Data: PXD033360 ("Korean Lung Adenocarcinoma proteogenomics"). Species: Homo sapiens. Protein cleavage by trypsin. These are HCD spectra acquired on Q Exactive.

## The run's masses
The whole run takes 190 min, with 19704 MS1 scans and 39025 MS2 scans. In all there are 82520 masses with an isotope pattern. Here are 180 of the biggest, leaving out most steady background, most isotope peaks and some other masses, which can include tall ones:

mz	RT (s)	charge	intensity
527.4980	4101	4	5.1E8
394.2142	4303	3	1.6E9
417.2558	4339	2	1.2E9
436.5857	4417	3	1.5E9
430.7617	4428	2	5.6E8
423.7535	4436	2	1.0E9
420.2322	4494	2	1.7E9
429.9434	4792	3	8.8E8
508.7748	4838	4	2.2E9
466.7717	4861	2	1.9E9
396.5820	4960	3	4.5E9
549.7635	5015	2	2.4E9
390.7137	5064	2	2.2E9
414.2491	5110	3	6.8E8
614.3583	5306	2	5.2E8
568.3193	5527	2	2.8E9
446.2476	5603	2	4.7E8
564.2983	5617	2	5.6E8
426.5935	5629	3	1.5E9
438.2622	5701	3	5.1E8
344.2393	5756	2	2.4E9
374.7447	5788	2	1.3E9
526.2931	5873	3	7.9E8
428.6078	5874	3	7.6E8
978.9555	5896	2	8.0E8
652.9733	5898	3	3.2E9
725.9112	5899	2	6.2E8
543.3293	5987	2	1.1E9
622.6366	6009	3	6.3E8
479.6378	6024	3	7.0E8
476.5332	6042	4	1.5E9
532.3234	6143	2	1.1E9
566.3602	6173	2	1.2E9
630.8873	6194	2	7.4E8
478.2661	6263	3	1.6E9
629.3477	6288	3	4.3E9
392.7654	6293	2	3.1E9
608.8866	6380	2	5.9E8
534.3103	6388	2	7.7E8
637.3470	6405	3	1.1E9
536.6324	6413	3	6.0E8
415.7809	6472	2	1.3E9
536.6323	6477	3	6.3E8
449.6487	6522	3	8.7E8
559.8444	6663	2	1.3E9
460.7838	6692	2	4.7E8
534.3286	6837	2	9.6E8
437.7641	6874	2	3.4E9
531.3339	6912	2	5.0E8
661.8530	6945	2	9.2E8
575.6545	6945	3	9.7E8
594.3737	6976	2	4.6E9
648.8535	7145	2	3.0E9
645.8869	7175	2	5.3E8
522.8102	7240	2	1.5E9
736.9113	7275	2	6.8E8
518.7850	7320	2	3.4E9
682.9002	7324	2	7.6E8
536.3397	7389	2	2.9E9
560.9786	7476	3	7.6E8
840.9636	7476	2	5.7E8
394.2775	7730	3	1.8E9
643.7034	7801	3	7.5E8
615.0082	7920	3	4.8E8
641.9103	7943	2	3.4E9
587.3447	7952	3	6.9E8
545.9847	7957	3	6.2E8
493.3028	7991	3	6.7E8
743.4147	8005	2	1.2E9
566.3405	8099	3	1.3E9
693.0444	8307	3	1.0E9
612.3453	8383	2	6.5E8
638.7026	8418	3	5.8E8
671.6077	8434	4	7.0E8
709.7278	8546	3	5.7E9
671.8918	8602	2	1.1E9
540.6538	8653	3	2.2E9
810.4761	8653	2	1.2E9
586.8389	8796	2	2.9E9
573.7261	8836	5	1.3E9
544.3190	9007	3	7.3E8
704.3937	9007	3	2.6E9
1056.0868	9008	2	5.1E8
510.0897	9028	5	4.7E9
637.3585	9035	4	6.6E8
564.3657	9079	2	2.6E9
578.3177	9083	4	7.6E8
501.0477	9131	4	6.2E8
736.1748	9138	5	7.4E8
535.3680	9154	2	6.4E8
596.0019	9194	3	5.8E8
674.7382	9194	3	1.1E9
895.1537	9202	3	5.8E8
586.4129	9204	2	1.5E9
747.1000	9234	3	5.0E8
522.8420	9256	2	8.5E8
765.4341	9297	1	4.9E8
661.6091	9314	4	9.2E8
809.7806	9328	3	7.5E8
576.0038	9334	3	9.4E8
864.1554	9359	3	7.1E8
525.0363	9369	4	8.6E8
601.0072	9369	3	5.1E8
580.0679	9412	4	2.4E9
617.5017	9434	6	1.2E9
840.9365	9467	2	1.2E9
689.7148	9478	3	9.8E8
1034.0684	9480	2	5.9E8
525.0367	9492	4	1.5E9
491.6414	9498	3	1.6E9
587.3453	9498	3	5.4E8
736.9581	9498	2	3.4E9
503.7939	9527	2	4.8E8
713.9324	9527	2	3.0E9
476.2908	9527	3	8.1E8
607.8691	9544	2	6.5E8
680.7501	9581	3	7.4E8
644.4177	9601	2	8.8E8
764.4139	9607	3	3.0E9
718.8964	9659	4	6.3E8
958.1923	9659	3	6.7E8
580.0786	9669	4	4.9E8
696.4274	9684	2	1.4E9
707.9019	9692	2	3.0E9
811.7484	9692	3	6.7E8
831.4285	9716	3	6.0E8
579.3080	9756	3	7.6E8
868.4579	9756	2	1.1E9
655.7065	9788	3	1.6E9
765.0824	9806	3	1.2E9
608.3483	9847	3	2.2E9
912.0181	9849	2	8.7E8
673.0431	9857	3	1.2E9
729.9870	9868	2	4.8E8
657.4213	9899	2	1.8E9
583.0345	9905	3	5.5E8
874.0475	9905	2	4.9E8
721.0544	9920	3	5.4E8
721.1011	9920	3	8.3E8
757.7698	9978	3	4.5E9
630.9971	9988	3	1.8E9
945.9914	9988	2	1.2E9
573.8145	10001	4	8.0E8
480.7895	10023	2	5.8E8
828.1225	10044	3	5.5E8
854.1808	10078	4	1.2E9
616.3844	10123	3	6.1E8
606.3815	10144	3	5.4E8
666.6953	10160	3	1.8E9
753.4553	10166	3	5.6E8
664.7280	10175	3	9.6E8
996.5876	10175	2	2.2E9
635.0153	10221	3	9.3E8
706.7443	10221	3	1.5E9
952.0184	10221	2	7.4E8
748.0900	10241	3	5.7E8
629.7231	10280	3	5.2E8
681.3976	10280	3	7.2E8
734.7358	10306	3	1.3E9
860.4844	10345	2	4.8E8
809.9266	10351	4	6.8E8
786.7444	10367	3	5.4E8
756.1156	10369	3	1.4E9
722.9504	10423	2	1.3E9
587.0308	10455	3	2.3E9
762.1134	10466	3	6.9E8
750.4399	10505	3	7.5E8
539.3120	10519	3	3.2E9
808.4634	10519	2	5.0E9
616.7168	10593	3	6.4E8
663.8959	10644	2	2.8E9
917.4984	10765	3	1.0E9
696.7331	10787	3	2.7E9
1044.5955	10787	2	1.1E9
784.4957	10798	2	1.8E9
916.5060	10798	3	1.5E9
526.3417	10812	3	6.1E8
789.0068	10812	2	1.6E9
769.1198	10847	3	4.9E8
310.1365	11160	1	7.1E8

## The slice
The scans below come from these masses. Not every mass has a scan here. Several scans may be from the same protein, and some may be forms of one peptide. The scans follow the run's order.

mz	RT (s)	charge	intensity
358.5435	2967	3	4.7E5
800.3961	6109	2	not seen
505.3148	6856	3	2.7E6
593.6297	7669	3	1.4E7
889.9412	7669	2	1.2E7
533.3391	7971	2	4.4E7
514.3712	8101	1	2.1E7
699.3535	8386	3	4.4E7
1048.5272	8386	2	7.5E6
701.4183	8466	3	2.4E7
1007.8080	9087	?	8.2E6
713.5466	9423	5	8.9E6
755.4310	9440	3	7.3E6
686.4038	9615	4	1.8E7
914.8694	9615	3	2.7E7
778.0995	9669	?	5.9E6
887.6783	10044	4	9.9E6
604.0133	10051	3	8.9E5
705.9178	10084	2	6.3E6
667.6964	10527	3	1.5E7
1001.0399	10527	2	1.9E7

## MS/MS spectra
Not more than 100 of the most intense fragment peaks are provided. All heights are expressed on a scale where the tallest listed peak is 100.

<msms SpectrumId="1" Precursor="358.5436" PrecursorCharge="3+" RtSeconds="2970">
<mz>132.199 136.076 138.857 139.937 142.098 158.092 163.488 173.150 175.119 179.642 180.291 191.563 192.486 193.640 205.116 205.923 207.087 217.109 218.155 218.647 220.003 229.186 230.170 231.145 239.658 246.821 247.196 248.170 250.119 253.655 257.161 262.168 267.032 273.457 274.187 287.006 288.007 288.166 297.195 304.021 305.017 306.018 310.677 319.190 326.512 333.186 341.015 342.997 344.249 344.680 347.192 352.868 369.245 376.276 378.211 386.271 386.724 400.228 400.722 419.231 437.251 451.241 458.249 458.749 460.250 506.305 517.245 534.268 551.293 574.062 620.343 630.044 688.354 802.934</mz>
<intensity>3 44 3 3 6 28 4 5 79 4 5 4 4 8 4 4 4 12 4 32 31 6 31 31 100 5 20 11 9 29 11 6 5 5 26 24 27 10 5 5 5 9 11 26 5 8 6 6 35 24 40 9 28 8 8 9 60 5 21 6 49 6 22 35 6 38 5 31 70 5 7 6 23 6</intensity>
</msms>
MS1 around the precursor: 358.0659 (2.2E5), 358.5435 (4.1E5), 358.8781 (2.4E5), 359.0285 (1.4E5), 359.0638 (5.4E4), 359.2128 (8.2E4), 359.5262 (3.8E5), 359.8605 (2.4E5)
Call: [TMT6plex]-RHGYGVR, probability 0.55 / [TMT6plex]-RHGGYVR, probability 0.05 / other, probability 0.40
Source protein: Junctophilin-1 (JPH1, Q9HDC5) (or a close relative), if the peptide is right
Interpreted peaks for the leading candidate:
Y immonium: 136.076
y1-NH3: 158.092
y1: 175.119
b1^2: 193.640
whole tag: 230.170
b2-NH3^2: 253.655
y2-NH3: 257.161
b2^2: 262.168
y2: 274.187
y6^2: 344.680
parent-NH3^3: 352.868
b1: 386.271
b5^2: 400.722
b2-NH3: 506.305
y5-NH3: 534.268
y5: 551.293
y6: 688.354

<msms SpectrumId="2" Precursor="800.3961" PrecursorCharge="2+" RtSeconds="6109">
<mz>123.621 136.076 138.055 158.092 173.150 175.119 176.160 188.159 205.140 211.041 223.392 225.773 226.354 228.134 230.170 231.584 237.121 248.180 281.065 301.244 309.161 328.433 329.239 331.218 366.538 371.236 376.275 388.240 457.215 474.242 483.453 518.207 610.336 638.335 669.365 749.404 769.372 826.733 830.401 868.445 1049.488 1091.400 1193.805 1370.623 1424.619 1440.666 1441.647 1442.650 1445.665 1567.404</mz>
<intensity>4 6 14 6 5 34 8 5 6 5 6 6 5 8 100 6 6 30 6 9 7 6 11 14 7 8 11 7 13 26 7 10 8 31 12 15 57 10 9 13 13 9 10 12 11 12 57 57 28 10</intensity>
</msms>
Call: [TMT6plex]-TGYSMVQENGQR at M+1, probability 0.99
Source protein: RNA-binding protein 47 (RBM47, A0AV96)
Interpreted peaks:
Y immonium: 136.076
y1-NH3: 158.092
y1: 175.119
whole tag: 230.170
b1: 331.218
b2: 388.240
y4-NH3: 457.215
y4: 474.242
a4: 610.336
b4: 638.335
b5: 769.372
b6: 868.445

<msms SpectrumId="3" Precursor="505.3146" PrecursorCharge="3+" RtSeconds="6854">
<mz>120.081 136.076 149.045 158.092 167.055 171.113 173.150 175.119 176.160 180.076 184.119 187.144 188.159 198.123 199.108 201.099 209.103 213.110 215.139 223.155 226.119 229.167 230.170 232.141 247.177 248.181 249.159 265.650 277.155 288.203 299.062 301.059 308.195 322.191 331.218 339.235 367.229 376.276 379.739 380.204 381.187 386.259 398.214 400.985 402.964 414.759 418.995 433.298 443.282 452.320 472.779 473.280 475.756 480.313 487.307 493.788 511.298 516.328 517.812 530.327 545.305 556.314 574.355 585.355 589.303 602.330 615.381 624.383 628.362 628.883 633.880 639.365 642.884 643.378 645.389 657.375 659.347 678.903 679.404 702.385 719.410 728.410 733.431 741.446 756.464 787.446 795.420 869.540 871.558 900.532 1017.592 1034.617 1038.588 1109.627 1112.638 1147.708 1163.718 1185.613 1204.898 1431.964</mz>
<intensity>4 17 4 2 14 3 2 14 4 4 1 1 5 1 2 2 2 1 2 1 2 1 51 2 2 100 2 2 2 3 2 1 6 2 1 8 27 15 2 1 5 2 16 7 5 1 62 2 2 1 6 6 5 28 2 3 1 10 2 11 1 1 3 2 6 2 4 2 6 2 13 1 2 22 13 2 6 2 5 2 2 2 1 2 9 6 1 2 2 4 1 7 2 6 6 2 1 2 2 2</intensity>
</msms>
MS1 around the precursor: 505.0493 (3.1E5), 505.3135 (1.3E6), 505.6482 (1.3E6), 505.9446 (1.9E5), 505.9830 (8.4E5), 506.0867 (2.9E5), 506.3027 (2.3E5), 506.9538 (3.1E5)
Call: unknown

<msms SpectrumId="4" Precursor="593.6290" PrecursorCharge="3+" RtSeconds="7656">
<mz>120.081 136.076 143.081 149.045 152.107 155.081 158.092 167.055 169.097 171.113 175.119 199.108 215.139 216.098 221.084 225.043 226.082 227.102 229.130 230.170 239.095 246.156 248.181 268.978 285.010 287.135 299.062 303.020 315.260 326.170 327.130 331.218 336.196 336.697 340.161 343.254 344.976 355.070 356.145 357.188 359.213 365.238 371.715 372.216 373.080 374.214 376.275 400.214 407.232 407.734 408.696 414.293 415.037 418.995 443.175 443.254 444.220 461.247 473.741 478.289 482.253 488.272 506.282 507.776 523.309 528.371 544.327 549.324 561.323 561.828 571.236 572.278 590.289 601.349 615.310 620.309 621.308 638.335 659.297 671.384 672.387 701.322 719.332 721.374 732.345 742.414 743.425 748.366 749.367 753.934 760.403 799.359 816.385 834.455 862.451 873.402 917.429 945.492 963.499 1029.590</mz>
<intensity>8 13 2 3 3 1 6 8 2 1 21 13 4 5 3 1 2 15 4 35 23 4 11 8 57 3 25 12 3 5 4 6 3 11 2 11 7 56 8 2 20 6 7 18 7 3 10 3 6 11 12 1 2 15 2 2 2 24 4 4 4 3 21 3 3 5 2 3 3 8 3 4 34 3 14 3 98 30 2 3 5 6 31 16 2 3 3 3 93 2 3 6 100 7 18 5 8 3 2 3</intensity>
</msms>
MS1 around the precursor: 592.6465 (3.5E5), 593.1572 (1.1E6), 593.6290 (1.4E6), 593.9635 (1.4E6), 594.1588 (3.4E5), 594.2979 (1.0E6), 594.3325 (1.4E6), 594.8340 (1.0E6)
Call: [TMT6plex]-EFDQLTPEESQAR, probability 0.99
Source protein: Reticulocalbin-3 (RCN3, Q96D15)
Interpreted peaks:
F immonium: 120.081
y1-NH3: 158.092
internal TP-CO: 171.113
y1: 175.119
internal TP: 199.108
internal LT: 215.139
internal SQ: 216.098
internal PE: 227.102
y2-NH3: 229.130
whole tag: 230.170
y2: 246.156
y5-NH3^2: 287.135
a1: 331.218
internal PEE: 356.145
y3-NH3: 357.188
b1: 359.213
y3: 374.214
y7^2: 408.696
internal PEES: 443.175
y4-NH3: 444.220
y4: 461.247
a2: 478.289
b2-H2O: 488.272
b2: 506.282
internal PEESQ: 571.236
y5-H2O: 572.278
y5: 590.289
b3: 621.308
y6-H2O: 701.322
y6: 719.332
a4: 721.374
b4-NH3: 732.345
b4: 749.367
y7-NH3: 799.359
y7: 816.385
a5: 834.455
b5: 862.451
y8: 917.429
b6-H2O: 945.492
b6: 963.499

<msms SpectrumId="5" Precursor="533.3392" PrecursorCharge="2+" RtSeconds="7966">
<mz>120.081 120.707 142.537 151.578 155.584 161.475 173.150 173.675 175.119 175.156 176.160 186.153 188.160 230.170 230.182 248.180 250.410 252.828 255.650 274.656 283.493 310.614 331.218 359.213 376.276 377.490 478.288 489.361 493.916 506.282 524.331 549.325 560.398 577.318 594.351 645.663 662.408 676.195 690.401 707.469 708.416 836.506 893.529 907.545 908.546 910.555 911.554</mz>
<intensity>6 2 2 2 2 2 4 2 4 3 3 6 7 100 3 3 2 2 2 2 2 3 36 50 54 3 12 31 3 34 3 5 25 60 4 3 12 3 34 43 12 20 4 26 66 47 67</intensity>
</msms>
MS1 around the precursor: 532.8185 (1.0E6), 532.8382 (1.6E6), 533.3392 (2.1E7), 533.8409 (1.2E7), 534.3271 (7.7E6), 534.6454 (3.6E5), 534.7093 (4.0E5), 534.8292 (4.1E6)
Call: none found

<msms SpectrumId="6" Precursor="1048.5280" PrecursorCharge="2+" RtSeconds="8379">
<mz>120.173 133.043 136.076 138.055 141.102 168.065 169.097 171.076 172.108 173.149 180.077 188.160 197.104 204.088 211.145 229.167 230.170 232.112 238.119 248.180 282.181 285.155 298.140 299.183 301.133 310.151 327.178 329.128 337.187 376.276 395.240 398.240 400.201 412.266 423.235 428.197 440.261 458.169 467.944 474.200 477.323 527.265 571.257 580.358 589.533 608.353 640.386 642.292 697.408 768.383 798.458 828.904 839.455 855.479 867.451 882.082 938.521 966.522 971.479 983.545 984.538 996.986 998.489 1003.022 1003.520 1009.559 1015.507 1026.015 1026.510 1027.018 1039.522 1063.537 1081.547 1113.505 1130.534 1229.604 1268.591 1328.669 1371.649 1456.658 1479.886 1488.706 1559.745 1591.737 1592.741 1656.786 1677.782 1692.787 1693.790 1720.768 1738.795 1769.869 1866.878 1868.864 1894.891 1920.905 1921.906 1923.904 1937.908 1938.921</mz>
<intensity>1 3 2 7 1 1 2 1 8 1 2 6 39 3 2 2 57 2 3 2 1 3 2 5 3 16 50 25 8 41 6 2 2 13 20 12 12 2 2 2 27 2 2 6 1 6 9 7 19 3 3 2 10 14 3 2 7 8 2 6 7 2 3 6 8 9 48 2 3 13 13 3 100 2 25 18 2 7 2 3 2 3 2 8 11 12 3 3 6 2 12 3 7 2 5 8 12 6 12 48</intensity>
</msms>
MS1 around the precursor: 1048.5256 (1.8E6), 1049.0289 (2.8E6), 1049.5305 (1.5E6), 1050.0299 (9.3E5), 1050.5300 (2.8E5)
Call: [Acetyl]-AGRLPAC[Carbamidomethyl]VVDC[Carbamidomethyl]GTGYTK[TMT6plex], probability 0.99
Source protein: Actin-related protein 3 (ACTR3, P61158)
Interpreted peaks:
C(cam) immonium: 133.043
Y immonium: 136.076
internal PA-CO: 141.102
internal PA: 169.097
b2: 171.076
internal LP: 211.145
whole tag: 230.170
internal LPA: 282.181
a3: 299.183
b3-NH3: 310.151
b3: 327.178
internal PAC[Carbamidomethyl]: 329.128
y1: 376.276
a4: 412.266
b4-NH3: 423.235
internal PAC[Carbamidomethyl]V: 428.197
b4: 440.261
internal C[Carbamidomethyl]VVD: 474.200
y2: 477.323
internal PAC[Carbamidomethyl]VV: 527.265
a6: 580.358
b6: 608.353
y3: 640.386
internal PAC[Carbamidomethyl]VVD: 642.292
y4: 697.408
b7: 768.383
y5: 798.458
y13^2: 828.904
a8: 839.455
y6: 855.479
b8: 867.451
a9: 938.521
b9: 966.522
y7-NH3: 998.489
y7: 1015.507
parent-H2O^2: 1039.522
b10-H2O: 1063.537
b10: 1081.547
y8-NH3: 1113.505
y8: 1130.534
y9: 1229.604
y10: 1328.669
b14: 1456.658
y11: 1488.706
y12: 1559.745
y13: 1656.786
a16: 1692.787
a16 isotope: 1693.790
b16: 1720.768
y14: 1769.869

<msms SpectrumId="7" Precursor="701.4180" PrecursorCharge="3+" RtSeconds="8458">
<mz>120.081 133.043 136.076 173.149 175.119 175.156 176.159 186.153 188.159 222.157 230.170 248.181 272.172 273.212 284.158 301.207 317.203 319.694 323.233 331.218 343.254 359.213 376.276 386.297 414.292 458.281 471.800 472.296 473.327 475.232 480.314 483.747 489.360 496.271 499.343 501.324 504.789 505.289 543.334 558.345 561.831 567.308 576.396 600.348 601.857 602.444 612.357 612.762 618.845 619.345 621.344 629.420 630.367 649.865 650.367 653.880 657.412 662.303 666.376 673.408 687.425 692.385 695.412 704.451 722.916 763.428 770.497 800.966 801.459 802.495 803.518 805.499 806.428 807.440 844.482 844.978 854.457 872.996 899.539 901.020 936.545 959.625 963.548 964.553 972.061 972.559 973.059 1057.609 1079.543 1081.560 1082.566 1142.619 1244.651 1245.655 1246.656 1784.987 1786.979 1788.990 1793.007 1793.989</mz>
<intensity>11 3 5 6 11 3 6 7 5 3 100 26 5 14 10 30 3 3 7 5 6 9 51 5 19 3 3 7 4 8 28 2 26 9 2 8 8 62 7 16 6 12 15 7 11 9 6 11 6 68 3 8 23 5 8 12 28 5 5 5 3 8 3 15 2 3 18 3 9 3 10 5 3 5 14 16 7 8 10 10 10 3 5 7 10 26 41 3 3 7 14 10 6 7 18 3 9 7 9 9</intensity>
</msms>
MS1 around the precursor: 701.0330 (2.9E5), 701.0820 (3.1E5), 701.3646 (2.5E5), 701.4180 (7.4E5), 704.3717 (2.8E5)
Call: [TMT6plex]-ALSGVLEQDRVQSLK[TMT6plex] at M+1, probability 0.99
Source protein: HBS1-like protein (HBS1L, Q9Y450)
Interpreted peaks:
whole tag: 230.170
a1: 273.212
b1: 301.207
y1: 376.276
a2: 386.297
b2: 414.292
y6-NH3^2: 471.800
a3: 473.327
y6^2: 480.314
y2: 489.360
b3: 501.324
b4: 558.345
y3: 576.396
y8^2: 601.857
a5: 629.420
b10^2: 649.865
b10^2 isotope: 650.367
b5: 657.412
y9^2: 666.376
y4-NH3: 687.425
parent-NH3^3: 695.412
y4: 704.451
y10^2: 722.916
b12^2: 763.428
b6: 770.497
y12^2: 800.966
y5: 803.518
y13^2: 844.482
y13^2 isotope: 844.978
b7: 899.539
y14^2: 901.020
y6: 959.625
b9: 1142.619

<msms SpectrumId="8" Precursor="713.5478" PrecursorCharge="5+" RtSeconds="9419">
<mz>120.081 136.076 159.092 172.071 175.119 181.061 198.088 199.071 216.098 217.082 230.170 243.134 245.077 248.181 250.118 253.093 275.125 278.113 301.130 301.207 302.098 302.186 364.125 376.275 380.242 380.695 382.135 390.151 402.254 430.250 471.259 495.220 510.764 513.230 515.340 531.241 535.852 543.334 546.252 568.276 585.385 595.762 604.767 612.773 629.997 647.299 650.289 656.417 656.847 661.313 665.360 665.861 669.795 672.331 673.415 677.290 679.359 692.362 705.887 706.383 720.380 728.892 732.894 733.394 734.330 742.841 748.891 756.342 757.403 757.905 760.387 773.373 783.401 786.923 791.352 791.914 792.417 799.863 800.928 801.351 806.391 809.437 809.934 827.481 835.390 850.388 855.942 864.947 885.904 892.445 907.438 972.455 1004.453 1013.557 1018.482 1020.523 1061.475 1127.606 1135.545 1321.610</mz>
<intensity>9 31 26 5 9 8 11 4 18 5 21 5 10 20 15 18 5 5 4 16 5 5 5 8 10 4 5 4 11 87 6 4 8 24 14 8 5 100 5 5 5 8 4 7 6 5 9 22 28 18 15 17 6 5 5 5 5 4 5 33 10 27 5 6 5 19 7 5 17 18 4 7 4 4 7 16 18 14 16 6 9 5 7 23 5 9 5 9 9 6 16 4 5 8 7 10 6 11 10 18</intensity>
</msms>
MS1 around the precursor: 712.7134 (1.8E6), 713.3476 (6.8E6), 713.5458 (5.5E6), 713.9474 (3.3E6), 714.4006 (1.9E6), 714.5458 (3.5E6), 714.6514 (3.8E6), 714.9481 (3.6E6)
Call: [TMT6plex]-AEILGNWNM[Oxidation]FVGSQATNYGEDLTRHHDEL at M+1, probability 0.90
Source protein: Reticulocalbin-3 (RCN3, Q96D15)
Interpreted peaks:
F immonium: 120.081
Y immonium: 136.076
W immonium: 159.092
internal GN: 172.071
internal SQ-H2O: 198.088
internal SQ: 216.098
internal ED-CO: 217.082
whole tag: 230.170
y2-H2O: 243.134
internal ED: 245.077
internal NY-CO: 250.118
internal HD: 253.093
internal HH: 275.125
internal NY: 278.113
internal NW: 301.130
b1: 301.207
internal GED: 302.098
internal HDE-H2O: 364.125
internal HDE: 382.135
internal HHD: 390.151
a2: 402.254
b2: 430.250
y4-H2O: 495.220
y8^2: 510.764
y4: 513.230
a3: 515.340
b3: 543.334
internal RHHD: 546.252
y9^2: 568.276
y5: 650.289
b4: 656.417
y11^2: 661.313
y12-NH3^2: 734.330
y12^2: 742.841
y13-NH3^2: 791.352
y13^2: 799.863
y6: 806.391
b6: 827.481
y14^2: 850.388
y15^2: 885.904
y7: 907.438
b7: 1013.557
y8: 1020.523
b8: 1127.606
y9: 1135.545
y11: 1321.610

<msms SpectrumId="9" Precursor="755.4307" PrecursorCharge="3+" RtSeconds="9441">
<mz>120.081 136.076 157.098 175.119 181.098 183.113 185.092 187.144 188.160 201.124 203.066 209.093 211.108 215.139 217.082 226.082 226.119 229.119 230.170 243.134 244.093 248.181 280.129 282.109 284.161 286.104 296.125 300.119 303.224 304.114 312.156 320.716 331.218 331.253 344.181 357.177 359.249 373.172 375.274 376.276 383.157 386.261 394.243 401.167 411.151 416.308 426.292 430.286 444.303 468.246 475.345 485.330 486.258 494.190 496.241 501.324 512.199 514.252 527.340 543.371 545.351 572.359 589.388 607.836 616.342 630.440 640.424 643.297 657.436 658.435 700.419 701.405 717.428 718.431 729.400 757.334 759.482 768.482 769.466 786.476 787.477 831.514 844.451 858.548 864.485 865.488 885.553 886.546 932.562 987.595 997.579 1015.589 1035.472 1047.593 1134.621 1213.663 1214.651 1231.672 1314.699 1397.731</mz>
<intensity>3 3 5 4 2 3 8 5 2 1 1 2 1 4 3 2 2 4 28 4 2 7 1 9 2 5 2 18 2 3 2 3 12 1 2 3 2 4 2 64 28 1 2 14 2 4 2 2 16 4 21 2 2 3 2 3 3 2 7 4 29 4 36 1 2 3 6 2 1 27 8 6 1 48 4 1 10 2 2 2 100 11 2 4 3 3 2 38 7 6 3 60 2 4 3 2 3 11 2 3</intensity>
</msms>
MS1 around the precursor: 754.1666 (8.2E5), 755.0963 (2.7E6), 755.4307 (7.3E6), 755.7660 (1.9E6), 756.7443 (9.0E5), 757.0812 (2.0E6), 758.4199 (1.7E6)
Call: unknown

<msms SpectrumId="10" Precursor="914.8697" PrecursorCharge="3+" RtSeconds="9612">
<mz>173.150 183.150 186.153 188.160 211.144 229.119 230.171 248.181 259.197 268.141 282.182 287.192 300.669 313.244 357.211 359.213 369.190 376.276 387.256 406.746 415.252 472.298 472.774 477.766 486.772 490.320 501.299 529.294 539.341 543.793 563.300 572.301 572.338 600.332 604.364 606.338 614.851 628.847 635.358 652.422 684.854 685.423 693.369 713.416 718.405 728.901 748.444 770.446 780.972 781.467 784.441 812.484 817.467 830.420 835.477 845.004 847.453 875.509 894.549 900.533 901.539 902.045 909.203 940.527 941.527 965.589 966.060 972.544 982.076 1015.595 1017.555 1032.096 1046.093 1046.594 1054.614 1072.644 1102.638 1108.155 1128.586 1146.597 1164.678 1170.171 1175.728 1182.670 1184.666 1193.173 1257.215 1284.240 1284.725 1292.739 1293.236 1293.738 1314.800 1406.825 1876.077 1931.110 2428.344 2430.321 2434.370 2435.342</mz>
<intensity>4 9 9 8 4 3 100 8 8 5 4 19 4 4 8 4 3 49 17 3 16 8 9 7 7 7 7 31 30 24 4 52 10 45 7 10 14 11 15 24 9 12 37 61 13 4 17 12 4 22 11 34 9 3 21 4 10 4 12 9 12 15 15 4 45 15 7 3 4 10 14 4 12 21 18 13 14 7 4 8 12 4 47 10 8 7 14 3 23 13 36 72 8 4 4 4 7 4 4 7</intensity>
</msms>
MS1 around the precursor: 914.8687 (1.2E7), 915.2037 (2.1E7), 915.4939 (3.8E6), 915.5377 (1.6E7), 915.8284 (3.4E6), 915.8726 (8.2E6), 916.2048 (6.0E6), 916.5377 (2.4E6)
Call: [TMT6plex]-GQNALVELQTQRPIALELYK[TMT6plex], probability 0.99
Source protein: HBS1-like protein (HBS1L, Q9Y450)
Interpreted peaks:
internal PI-CO: 183.150
internal PI: 211.144
internal VE: 229.119
whole tag: 230.171
a1: 259.197
internal PIA: 282.182
b1: 287.192
y1: 376.276
a2: 387.256
b2: 415.252
a3: 501.299
b3: 529.294
y2: 539.341
a4: 572.338
b4: 600.332
y3: 652.422
a5: 685.423
b5: 713.416
y11^2: 780.972
y4: 781.467
b12^2: 784.441
b6: 812.484
y12^2: 845.004
y5: 894.549
y13^2: 901.539
y13^2 isotope: 902.045
parent-NH3^3: 909.203
b7: 941.527
y6: 965.589
y14^2: 966.060
y15^2: 1015.595
b17^2: 1046.093
b17^2 isotope: 1046.594
b8: 1054.614
b18^2: 1102.638
y18^2: 1164.678
y8: 1175.728
b9: 1182.670
y9-NH3: 1314.800
y14: 1931.110

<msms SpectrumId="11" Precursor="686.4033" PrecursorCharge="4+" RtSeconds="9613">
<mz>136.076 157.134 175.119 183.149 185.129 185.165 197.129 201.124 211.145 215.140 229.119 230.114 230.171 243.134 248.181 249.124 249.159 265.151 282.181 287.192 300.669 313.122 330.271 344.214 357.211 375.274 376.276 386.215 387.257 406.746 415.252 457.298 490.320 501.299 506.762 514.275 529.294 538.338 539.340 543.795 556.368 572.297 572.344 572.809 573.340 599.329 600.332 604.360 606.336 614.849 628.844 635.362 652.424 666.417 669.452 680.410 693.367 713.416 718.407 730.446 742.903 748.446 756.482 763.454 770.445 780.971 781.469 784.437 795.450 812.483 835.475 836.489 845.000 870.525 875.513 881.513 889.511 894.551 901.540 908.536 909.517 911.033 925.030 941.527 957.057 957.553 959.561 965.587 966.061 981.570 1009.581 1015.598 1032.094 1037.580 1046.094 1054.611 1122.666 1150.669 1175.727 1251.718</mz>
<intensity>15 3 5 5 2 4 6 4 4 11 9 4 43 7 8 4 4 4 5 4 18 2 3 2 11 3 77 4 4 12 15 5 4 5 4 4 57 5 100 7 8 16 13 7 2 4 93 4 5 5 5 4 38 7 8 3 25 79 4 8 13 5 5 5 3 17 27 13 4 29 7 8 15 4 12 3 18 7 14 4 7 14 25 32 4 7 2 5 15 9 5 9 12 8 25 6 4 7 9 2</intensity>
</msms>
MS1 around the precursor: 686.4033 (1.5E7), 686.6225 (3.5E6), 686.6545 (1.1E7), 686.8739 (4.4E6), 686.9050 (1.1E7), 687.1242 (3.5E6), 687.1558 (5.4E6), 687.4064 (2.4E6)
Same neutral mass as scan 10, in a different charge state and at about the same time. The peaks in common include scan 10's y5, y6, y8, y11^2, y12^2, y13^2, y14^2 and y15^2.
Call: [TMT6plex]-GQNALVELQTQRPIALELYK[TMT6plex], probability 0.99
Source protein: HBS1-like protein (HBS1L, Q9Y450)
Interpreted peaks:
Y immonium: 136.076
internal AL-CO: 157.134
internal PI-CO: 183.149
internal AL: 185.129
internal VE-CO: 201.124
internal PI: 211.145
internal EL-CO: 215.140
internal VE: 229.119
internal QT: 230.114
whole tag: 230.171
internal EL: 243.134
internal PIA: 282.181
b1: 287.192
y1: 376.276
internal TQR: 386.215
a2: 387.257
b2: 415.252
a3: 501.299
internal QTQR: 514.275
b3: 529.294
y2: 539.340
b4: 600.332
y3: 652.424
y9^2: 666.417
b5: 713.416
y10^2: 730.446
y4-H2O: 763.454
y11^2: 780.971
y4: 781.469
b12^2: 784.437
b6-NH3: 795.450
b6: 812.483
y12-NH3^2: 836.489
y12^2: 845.000
b14^2: 889.511
y5: 894.551
y13^2: 901.540
b15^2: 925.030
b7: 941.527
y14-H2O^2: 957.057
y14-NH3^2: 957.553
y6: 965.587
y14^2: 966.061
b16^2: 981.570
y15^2: 1015.598
b8-NH3: 1037.580
b17^2: 1046.094
b8: 1054.611
y8: 1175.727

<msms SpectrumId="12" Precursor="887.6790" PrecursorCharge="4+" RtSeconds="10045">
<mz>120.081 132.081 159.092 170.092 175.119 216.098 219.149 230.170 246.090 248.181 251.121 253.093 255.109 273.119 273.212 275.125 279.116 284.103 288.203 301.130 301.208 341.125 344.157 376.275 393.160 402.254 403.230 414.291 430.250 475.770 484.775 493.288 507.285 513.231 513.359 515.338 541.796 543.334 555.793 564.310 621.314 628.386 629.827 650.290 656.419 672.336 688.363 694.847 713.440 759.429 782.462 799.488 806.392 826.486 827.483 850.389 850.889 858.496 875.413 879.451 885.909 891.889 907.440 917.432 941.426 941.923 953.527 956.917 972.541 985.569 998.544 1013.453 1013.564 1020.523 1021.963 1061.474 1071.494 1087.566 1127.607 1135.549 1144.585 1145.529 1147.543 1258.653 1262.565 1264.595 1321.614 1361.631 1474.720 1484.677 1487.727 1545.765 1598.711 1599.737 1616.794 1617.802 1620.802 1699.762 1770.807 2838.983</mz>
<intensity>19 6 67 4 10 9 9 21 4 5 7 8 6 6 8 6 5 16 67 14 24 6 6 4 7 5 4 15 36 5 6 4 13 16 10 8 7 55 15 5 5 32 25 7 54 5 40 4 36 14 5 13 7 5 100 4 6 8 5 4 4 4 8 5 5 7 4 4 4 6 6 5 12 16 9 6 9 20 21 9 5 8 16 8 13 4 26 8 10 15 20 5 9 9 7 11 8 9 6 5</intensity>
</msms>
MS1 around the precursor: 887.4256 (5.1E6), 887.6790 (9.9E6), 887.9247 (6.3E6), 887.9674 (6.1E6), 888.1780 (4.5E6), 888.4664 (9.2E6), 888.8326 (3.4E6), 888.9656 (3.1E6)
Call: [TMT6plex]-AEILGNWNMFVGSQATNYGEDLTRHHDEL at M+1, probability 0.99
Source protein: Reticulocalbin-3 (RCN3, Q96D15)
Interpreted peaks:
F immonium: 120.081
W immonium: 159.092
internal SQ: 216.098
whole tag: 230.170
internal NM: 246.090
internal MF-CO: 251.121
internal HD: 253.093
internal GSQ-H2O: 255.109
internal GSQ: 273.119
a1: 273.212
internal HH: 275.125
internal MF: 279.116
internal NW: 301.130
b1: 301.208
internal GSQA: 344.157
internal NMF: 393.160
a2: 402.254
b2: 430.250
y4: 513.231
a3: 515.338
b3: 543.334
y5: 650.290
b4: 656.419
b5: 713.440
a6: 799.488
y6: 806.392
b6: 827.483
y14^2: 850.389
y14^2 isotope: 850.889
y15^2: 885.909
y7: 907.440
y16-NH3^2: 941.426
y16-NH3^2 isotope: 941.923
a7: 985.569
y18-NH3^2: 1013.453
b7: 1013.564
y8: 1020.523
y18^2: 1021.963
y19^2: 1071.494
b8: 1127.607
y9: 1135.549
b9: 1258.653
y10: 1264.595
y11: 1321.614
y12: 1484.677
y13: 1598.711
y14: 1699.762
y15: 1770.807

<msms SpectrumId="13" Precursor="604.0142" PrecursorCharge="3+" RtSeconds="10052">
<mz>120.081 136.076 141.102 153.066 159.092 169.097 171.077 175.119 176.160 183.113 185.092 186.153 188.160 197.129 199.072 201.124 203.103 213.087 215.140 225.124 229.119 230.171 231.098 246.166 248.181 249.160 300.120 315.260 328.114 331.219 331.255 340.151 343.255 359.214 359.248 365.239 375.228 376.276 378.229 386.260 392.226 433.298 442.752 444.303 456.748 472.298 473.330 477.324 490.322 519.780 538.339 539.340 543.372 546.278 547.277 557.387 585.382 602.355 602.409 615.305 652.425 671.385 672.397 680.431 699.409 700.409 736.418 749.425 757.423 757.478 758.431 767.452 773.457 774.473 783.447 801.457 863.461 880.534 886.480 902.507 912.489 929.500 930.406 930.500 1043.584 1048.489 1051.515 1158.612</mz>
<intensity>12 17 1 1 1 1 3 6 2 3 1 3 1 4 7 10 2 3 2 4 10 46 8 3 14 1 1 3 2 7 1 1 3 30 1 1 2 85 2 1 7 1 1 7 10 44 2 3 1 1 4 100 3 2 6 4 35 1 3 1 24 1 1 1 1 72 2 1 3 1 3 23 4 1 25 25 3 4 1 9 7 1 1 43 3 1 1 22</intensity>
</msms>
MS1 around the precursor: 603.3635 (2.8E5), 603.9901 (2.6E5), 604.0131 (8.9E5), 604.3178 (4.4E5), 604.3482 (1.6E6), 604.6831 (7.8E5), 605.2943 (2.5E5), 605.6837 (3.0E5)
Call: [TMT6plex]-ELLDTELDLYK[TMT6plex], probability 0.99
Source protein: RNA-binding protein 26 (RBM26, Q5T8P6)
Interpreted peaks:
Y immonium: 136.076
internal LD-CO: 201.124
internal TE-CO: 203.103
internal TE-H2O: 213.087
internal LD: 229.119
whole tag: 230.171
internal TE: 231.098
a1: 331.219
b1: 359.214
y1-NH3: 359.248
y4-H2O^2: 375.228
y1: 376.276
a2: 444.303
b2: 472.298
y2: 539.340
a3: 557.387
b3: 585.382
y3: 652.425
b4: 700.409
y4: 767.452
a5: 773.457
b5-H2O: 783.447
b5: 801.457
y5: 880.534
a6: 902.507
b6-H2O: 912.489
b6: 930.500
b7: 1043.584
b8: 1158.612

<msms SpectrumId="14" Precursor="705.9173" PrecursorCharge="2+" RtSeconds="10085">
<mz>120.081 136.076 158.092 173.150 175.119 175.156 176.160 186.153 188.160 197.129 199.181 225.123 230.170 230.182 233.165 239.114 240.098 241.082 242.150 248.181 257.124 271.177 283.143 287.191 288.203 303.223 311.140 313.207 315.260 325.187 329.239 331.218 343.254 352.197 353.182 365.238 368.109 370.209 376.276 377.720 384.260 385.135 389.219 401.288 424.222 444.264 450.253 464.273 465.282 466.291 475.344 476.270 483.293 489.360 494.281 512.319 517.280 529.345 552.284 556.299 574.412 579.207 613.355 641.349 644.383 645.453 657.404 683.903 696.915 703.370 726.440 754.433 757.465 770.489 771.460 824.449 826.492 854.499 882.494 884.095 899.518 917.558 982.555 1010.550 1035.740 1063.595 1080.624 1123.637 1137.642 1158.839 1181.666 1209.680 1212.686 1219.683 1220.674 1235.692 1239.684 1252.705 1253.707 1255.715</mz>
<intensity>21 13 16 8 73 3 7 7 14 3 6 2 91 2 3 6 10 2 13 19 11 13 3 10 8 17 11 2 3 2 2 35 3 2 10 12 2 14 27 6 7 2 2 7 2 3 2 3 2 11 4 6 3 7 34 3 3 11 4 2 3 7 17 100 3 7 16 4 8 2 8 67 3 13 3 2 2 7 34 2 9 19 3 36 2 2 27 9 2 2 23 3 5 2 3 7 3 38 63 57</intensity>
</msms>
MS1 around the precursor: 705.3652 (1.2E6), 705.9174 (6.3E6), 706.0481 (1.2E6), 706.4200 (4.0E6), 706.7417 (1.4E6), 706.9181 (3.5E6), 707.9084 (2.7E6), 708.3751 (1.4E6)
Call: [TMT6plex]-TYFIQQLLR, probability 0.99
Source protein: Actin-related protein 3 (ACTR3, P61158) (or a close relative)
Interpreted peaks:
F immonium: 120.081
Y immonium: 136.076
y1-NH3: 158.092
y1: 175.119
whole tag: 230.170
internal IQ: 242.150
internal QQ: 257.124
y2-NH3: 271.177
internal YF-CO: 283.143
y2: 288.203
a1: 303.223
internal YF: 311.140
b1: 331.218
internal IQQ: 370.209
y3-NH3: 384.260
internal FIQ: 389.219
y3: 401.288
internal YFI: 424.222
a2: 466.291
b2-H2O: 476.270
internal IQQL: 483.293
b2: 494.281
y4-NH3: 512.319
internal FIQQ: 517.280
y4: 529.345
internal YFIQ: 552.284
a3: 613.355
b3: 641.349
y5: 657.404
parent-H2O^2: 696.915
a4: 726.440
b4: 754.433
y6: 770.489
a5: 854.499
b5: 882.494
y7: 917.558
a6: 982.555
b6: 1010.550
y8-NH3: 1063.595
y8: 1080.624
b7: 1123.637
b8-NH3: 1219.683

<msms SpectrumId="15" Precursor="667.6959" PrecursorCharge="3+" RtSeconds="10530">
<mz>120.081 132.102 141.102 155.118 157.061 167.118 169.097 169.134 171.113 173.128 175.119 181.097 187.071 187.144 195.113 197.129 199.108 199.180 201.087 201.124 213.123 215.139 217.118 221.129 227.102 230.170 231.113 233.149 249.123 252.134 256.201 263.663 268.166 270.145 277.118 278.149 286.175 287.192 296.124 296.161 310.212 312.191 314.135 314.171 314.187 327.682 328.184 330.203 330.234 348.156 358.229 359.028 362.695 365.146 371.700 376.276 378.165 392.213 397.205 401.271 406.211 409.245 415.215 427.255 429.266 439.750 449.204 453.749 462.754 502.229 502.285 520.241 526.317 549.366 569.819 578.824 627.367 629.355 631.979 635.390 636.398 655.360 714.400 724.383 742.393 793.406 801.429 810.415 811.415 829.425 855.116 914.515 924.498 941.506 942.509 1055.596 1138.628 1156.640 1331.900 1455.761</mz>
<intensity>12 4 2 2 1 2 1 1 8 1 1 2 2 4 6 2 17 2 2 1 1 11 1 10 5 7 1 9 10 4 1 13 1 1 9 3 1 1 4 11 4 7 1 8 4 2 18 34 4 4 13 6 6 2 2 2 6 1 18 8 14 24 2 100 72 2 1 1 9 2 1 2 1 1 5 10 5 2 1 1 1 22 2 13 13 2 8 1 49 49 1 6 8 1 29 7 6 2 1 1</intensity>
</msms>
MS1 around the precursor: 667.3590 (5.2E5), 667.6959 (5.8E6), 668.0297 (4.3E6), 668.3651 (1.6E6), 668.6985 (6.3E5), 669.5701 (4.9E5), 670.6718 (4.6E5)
Call: [TMT6plex]-GAAPESSLITFEAAPPTL, probability 0.99
Source protein: Transmembrane protein 115 (TMEM115, Q12893)
Interpreted peaks:
F immonium: 120.081
y1: 132.102
internal AP-CO: 141.102
internal PP-CO: 167.118
internal AP: 169.097
internal PT-CO: 171.113
internal SL-CO: 173.128
internal PT-H2O: 181.097
internal PP: 195.113
internal PT: 199.108
internal EA: 201.087
internal SL: 201.124
y2-H2O: 215.139
internal TF-CO: 221.129
internal PE: 227.102
whole tag: 230.170
internal TF-H2O: 231.113
y2: 233.149
internal TF: 249.123
internal FE: 277.118
internal PPT-H2O: 278.149
b1: 287.192
internal PES-H2O: 296.124
internal PPT: 296.161
y3-H2O: 312.191
internal PES: 314.135
y3: 330.203
a2: 330.234
internal FEA: 348.156
b2: 358.229
internal TFE: 378.165
a3: 401.271
y4-H2O: 409.245
y4: 427.255
b3: 429.266
internal TFEA: 449.204
b4: 526.317
a5: 627.367
b5: 655.360
a6: 714.400
b6-H2O: 724.383
b6: 742.393
a7: 801.429
b7-H2O: 811.415
b7: 829.425
a8: 914.515
b8-H2O: 924.498
b8: 942.509
b9: 1055.596
b10-H2O: 1138.628
b10: 1156.640

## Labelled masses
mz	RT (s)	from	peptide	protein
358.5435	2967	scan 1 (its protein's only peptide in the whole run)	[TMT6plex]-RHGYGVR (uncertain)	JPH1 (or a close relative), if the peptide is right (rests on one peptide)
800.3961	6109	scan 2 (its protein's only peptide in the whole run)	[TMT6plex]-TGYSMVQENGQR at M+1	RBM47 (rests on one peptide)
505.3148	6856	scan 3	unknown	-
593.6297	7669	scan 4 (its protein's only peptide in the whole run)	[TMT6plex]-EFDQLTPEESQAR	RCN3 (rests on one peptide)
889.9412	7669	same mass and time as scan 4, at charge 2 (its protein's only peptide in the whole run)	[TMT6plex]-EFDQLTPEESQAR	RCN3 (rests on one peptide)
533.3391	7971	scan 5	unknown	-
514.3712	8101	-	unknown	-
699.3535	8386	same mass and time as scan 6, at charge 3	[Acetyl]-AGRLPAC[Carbamidomethyl]VVDC[Carbamidomethyl]GTGYTK[TMT6plex]	ACTR3
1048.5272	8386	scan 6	[Acetyl]-AGRLPAC[Carbamidomethyl]VVDC[Carbamidomethyl]GTGYTK[TMT6plex]	ACTR3
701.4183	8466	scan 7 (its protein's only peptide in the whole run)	[TMT6plex]-ALSGVLEQDRVQSLK[TMT6plex] at M+1	HBS1L (rests on one peptide)
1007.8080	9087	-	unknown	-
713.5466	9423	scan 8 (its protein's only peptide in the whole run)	[TMT6plex]-AEILGNWNM[Oxidation]FVGSQATNYGEDLTRHHDEL at M+1	RCN3 (rests on one peptide)
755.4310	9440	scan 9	unknown	-
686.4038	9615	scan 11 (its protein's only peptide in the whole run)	[TMT6plex]-GQNALVELQTQRPIALELYK[TMT6plex]	HBS1L (rests on one peptide)
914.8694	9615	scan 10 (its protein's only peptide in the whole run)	[TMT6plex]-GQNALVELQTQRPIALELYK[TMT6plex]	HBS1L (rests on one peptide)
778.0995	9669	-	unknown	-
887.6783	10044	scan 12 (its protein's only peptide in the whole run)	[TMT6plex]-AEILGNWNMFVGSQATNYGEDLTRHHDEL at M+1	RCN3 (rests on one peptide)
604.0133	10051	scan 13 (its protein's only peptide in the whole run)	[TMT6plex]-ELLDTELDLYK[TMT6plex]	RBM26 (rests on one peptide)
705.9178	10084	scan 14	[TMT6plex]-TYFIQQLLR	ACTR3 (or a close relative)
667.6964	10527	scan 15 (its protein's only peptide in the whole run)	[TMT6plex]-GAAPESSLITFEAAPPTL	TMEM115 (rests on one peptide)
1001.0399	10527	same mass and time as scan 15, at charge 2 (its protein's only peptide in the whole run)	[TMT6plex]-GAAPESSLITFEAAPPTL	TMEM115 (rests on one peptide)

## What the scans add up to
- Scans 4, 8 and 12: 2 peptides of Reticulocalbin-3 (RCN3, Q96D15). These scans cover residues 67-79 and 300-328 of its 328 residues.
- Scans 6 and 14: 2 peptides of Actin-related protein 3 (ACTR3, P61158). These scans cover residues 2-18 and 201-209 of its 418 residues. 1 of the peptides could also come from a close relative.
- Scans 7, 10 and 11: 2 peptides of HBS1-like protein (HBS1L, Q9Y450). These scans cover residues 115-129 and 638-657 of its 684 residues.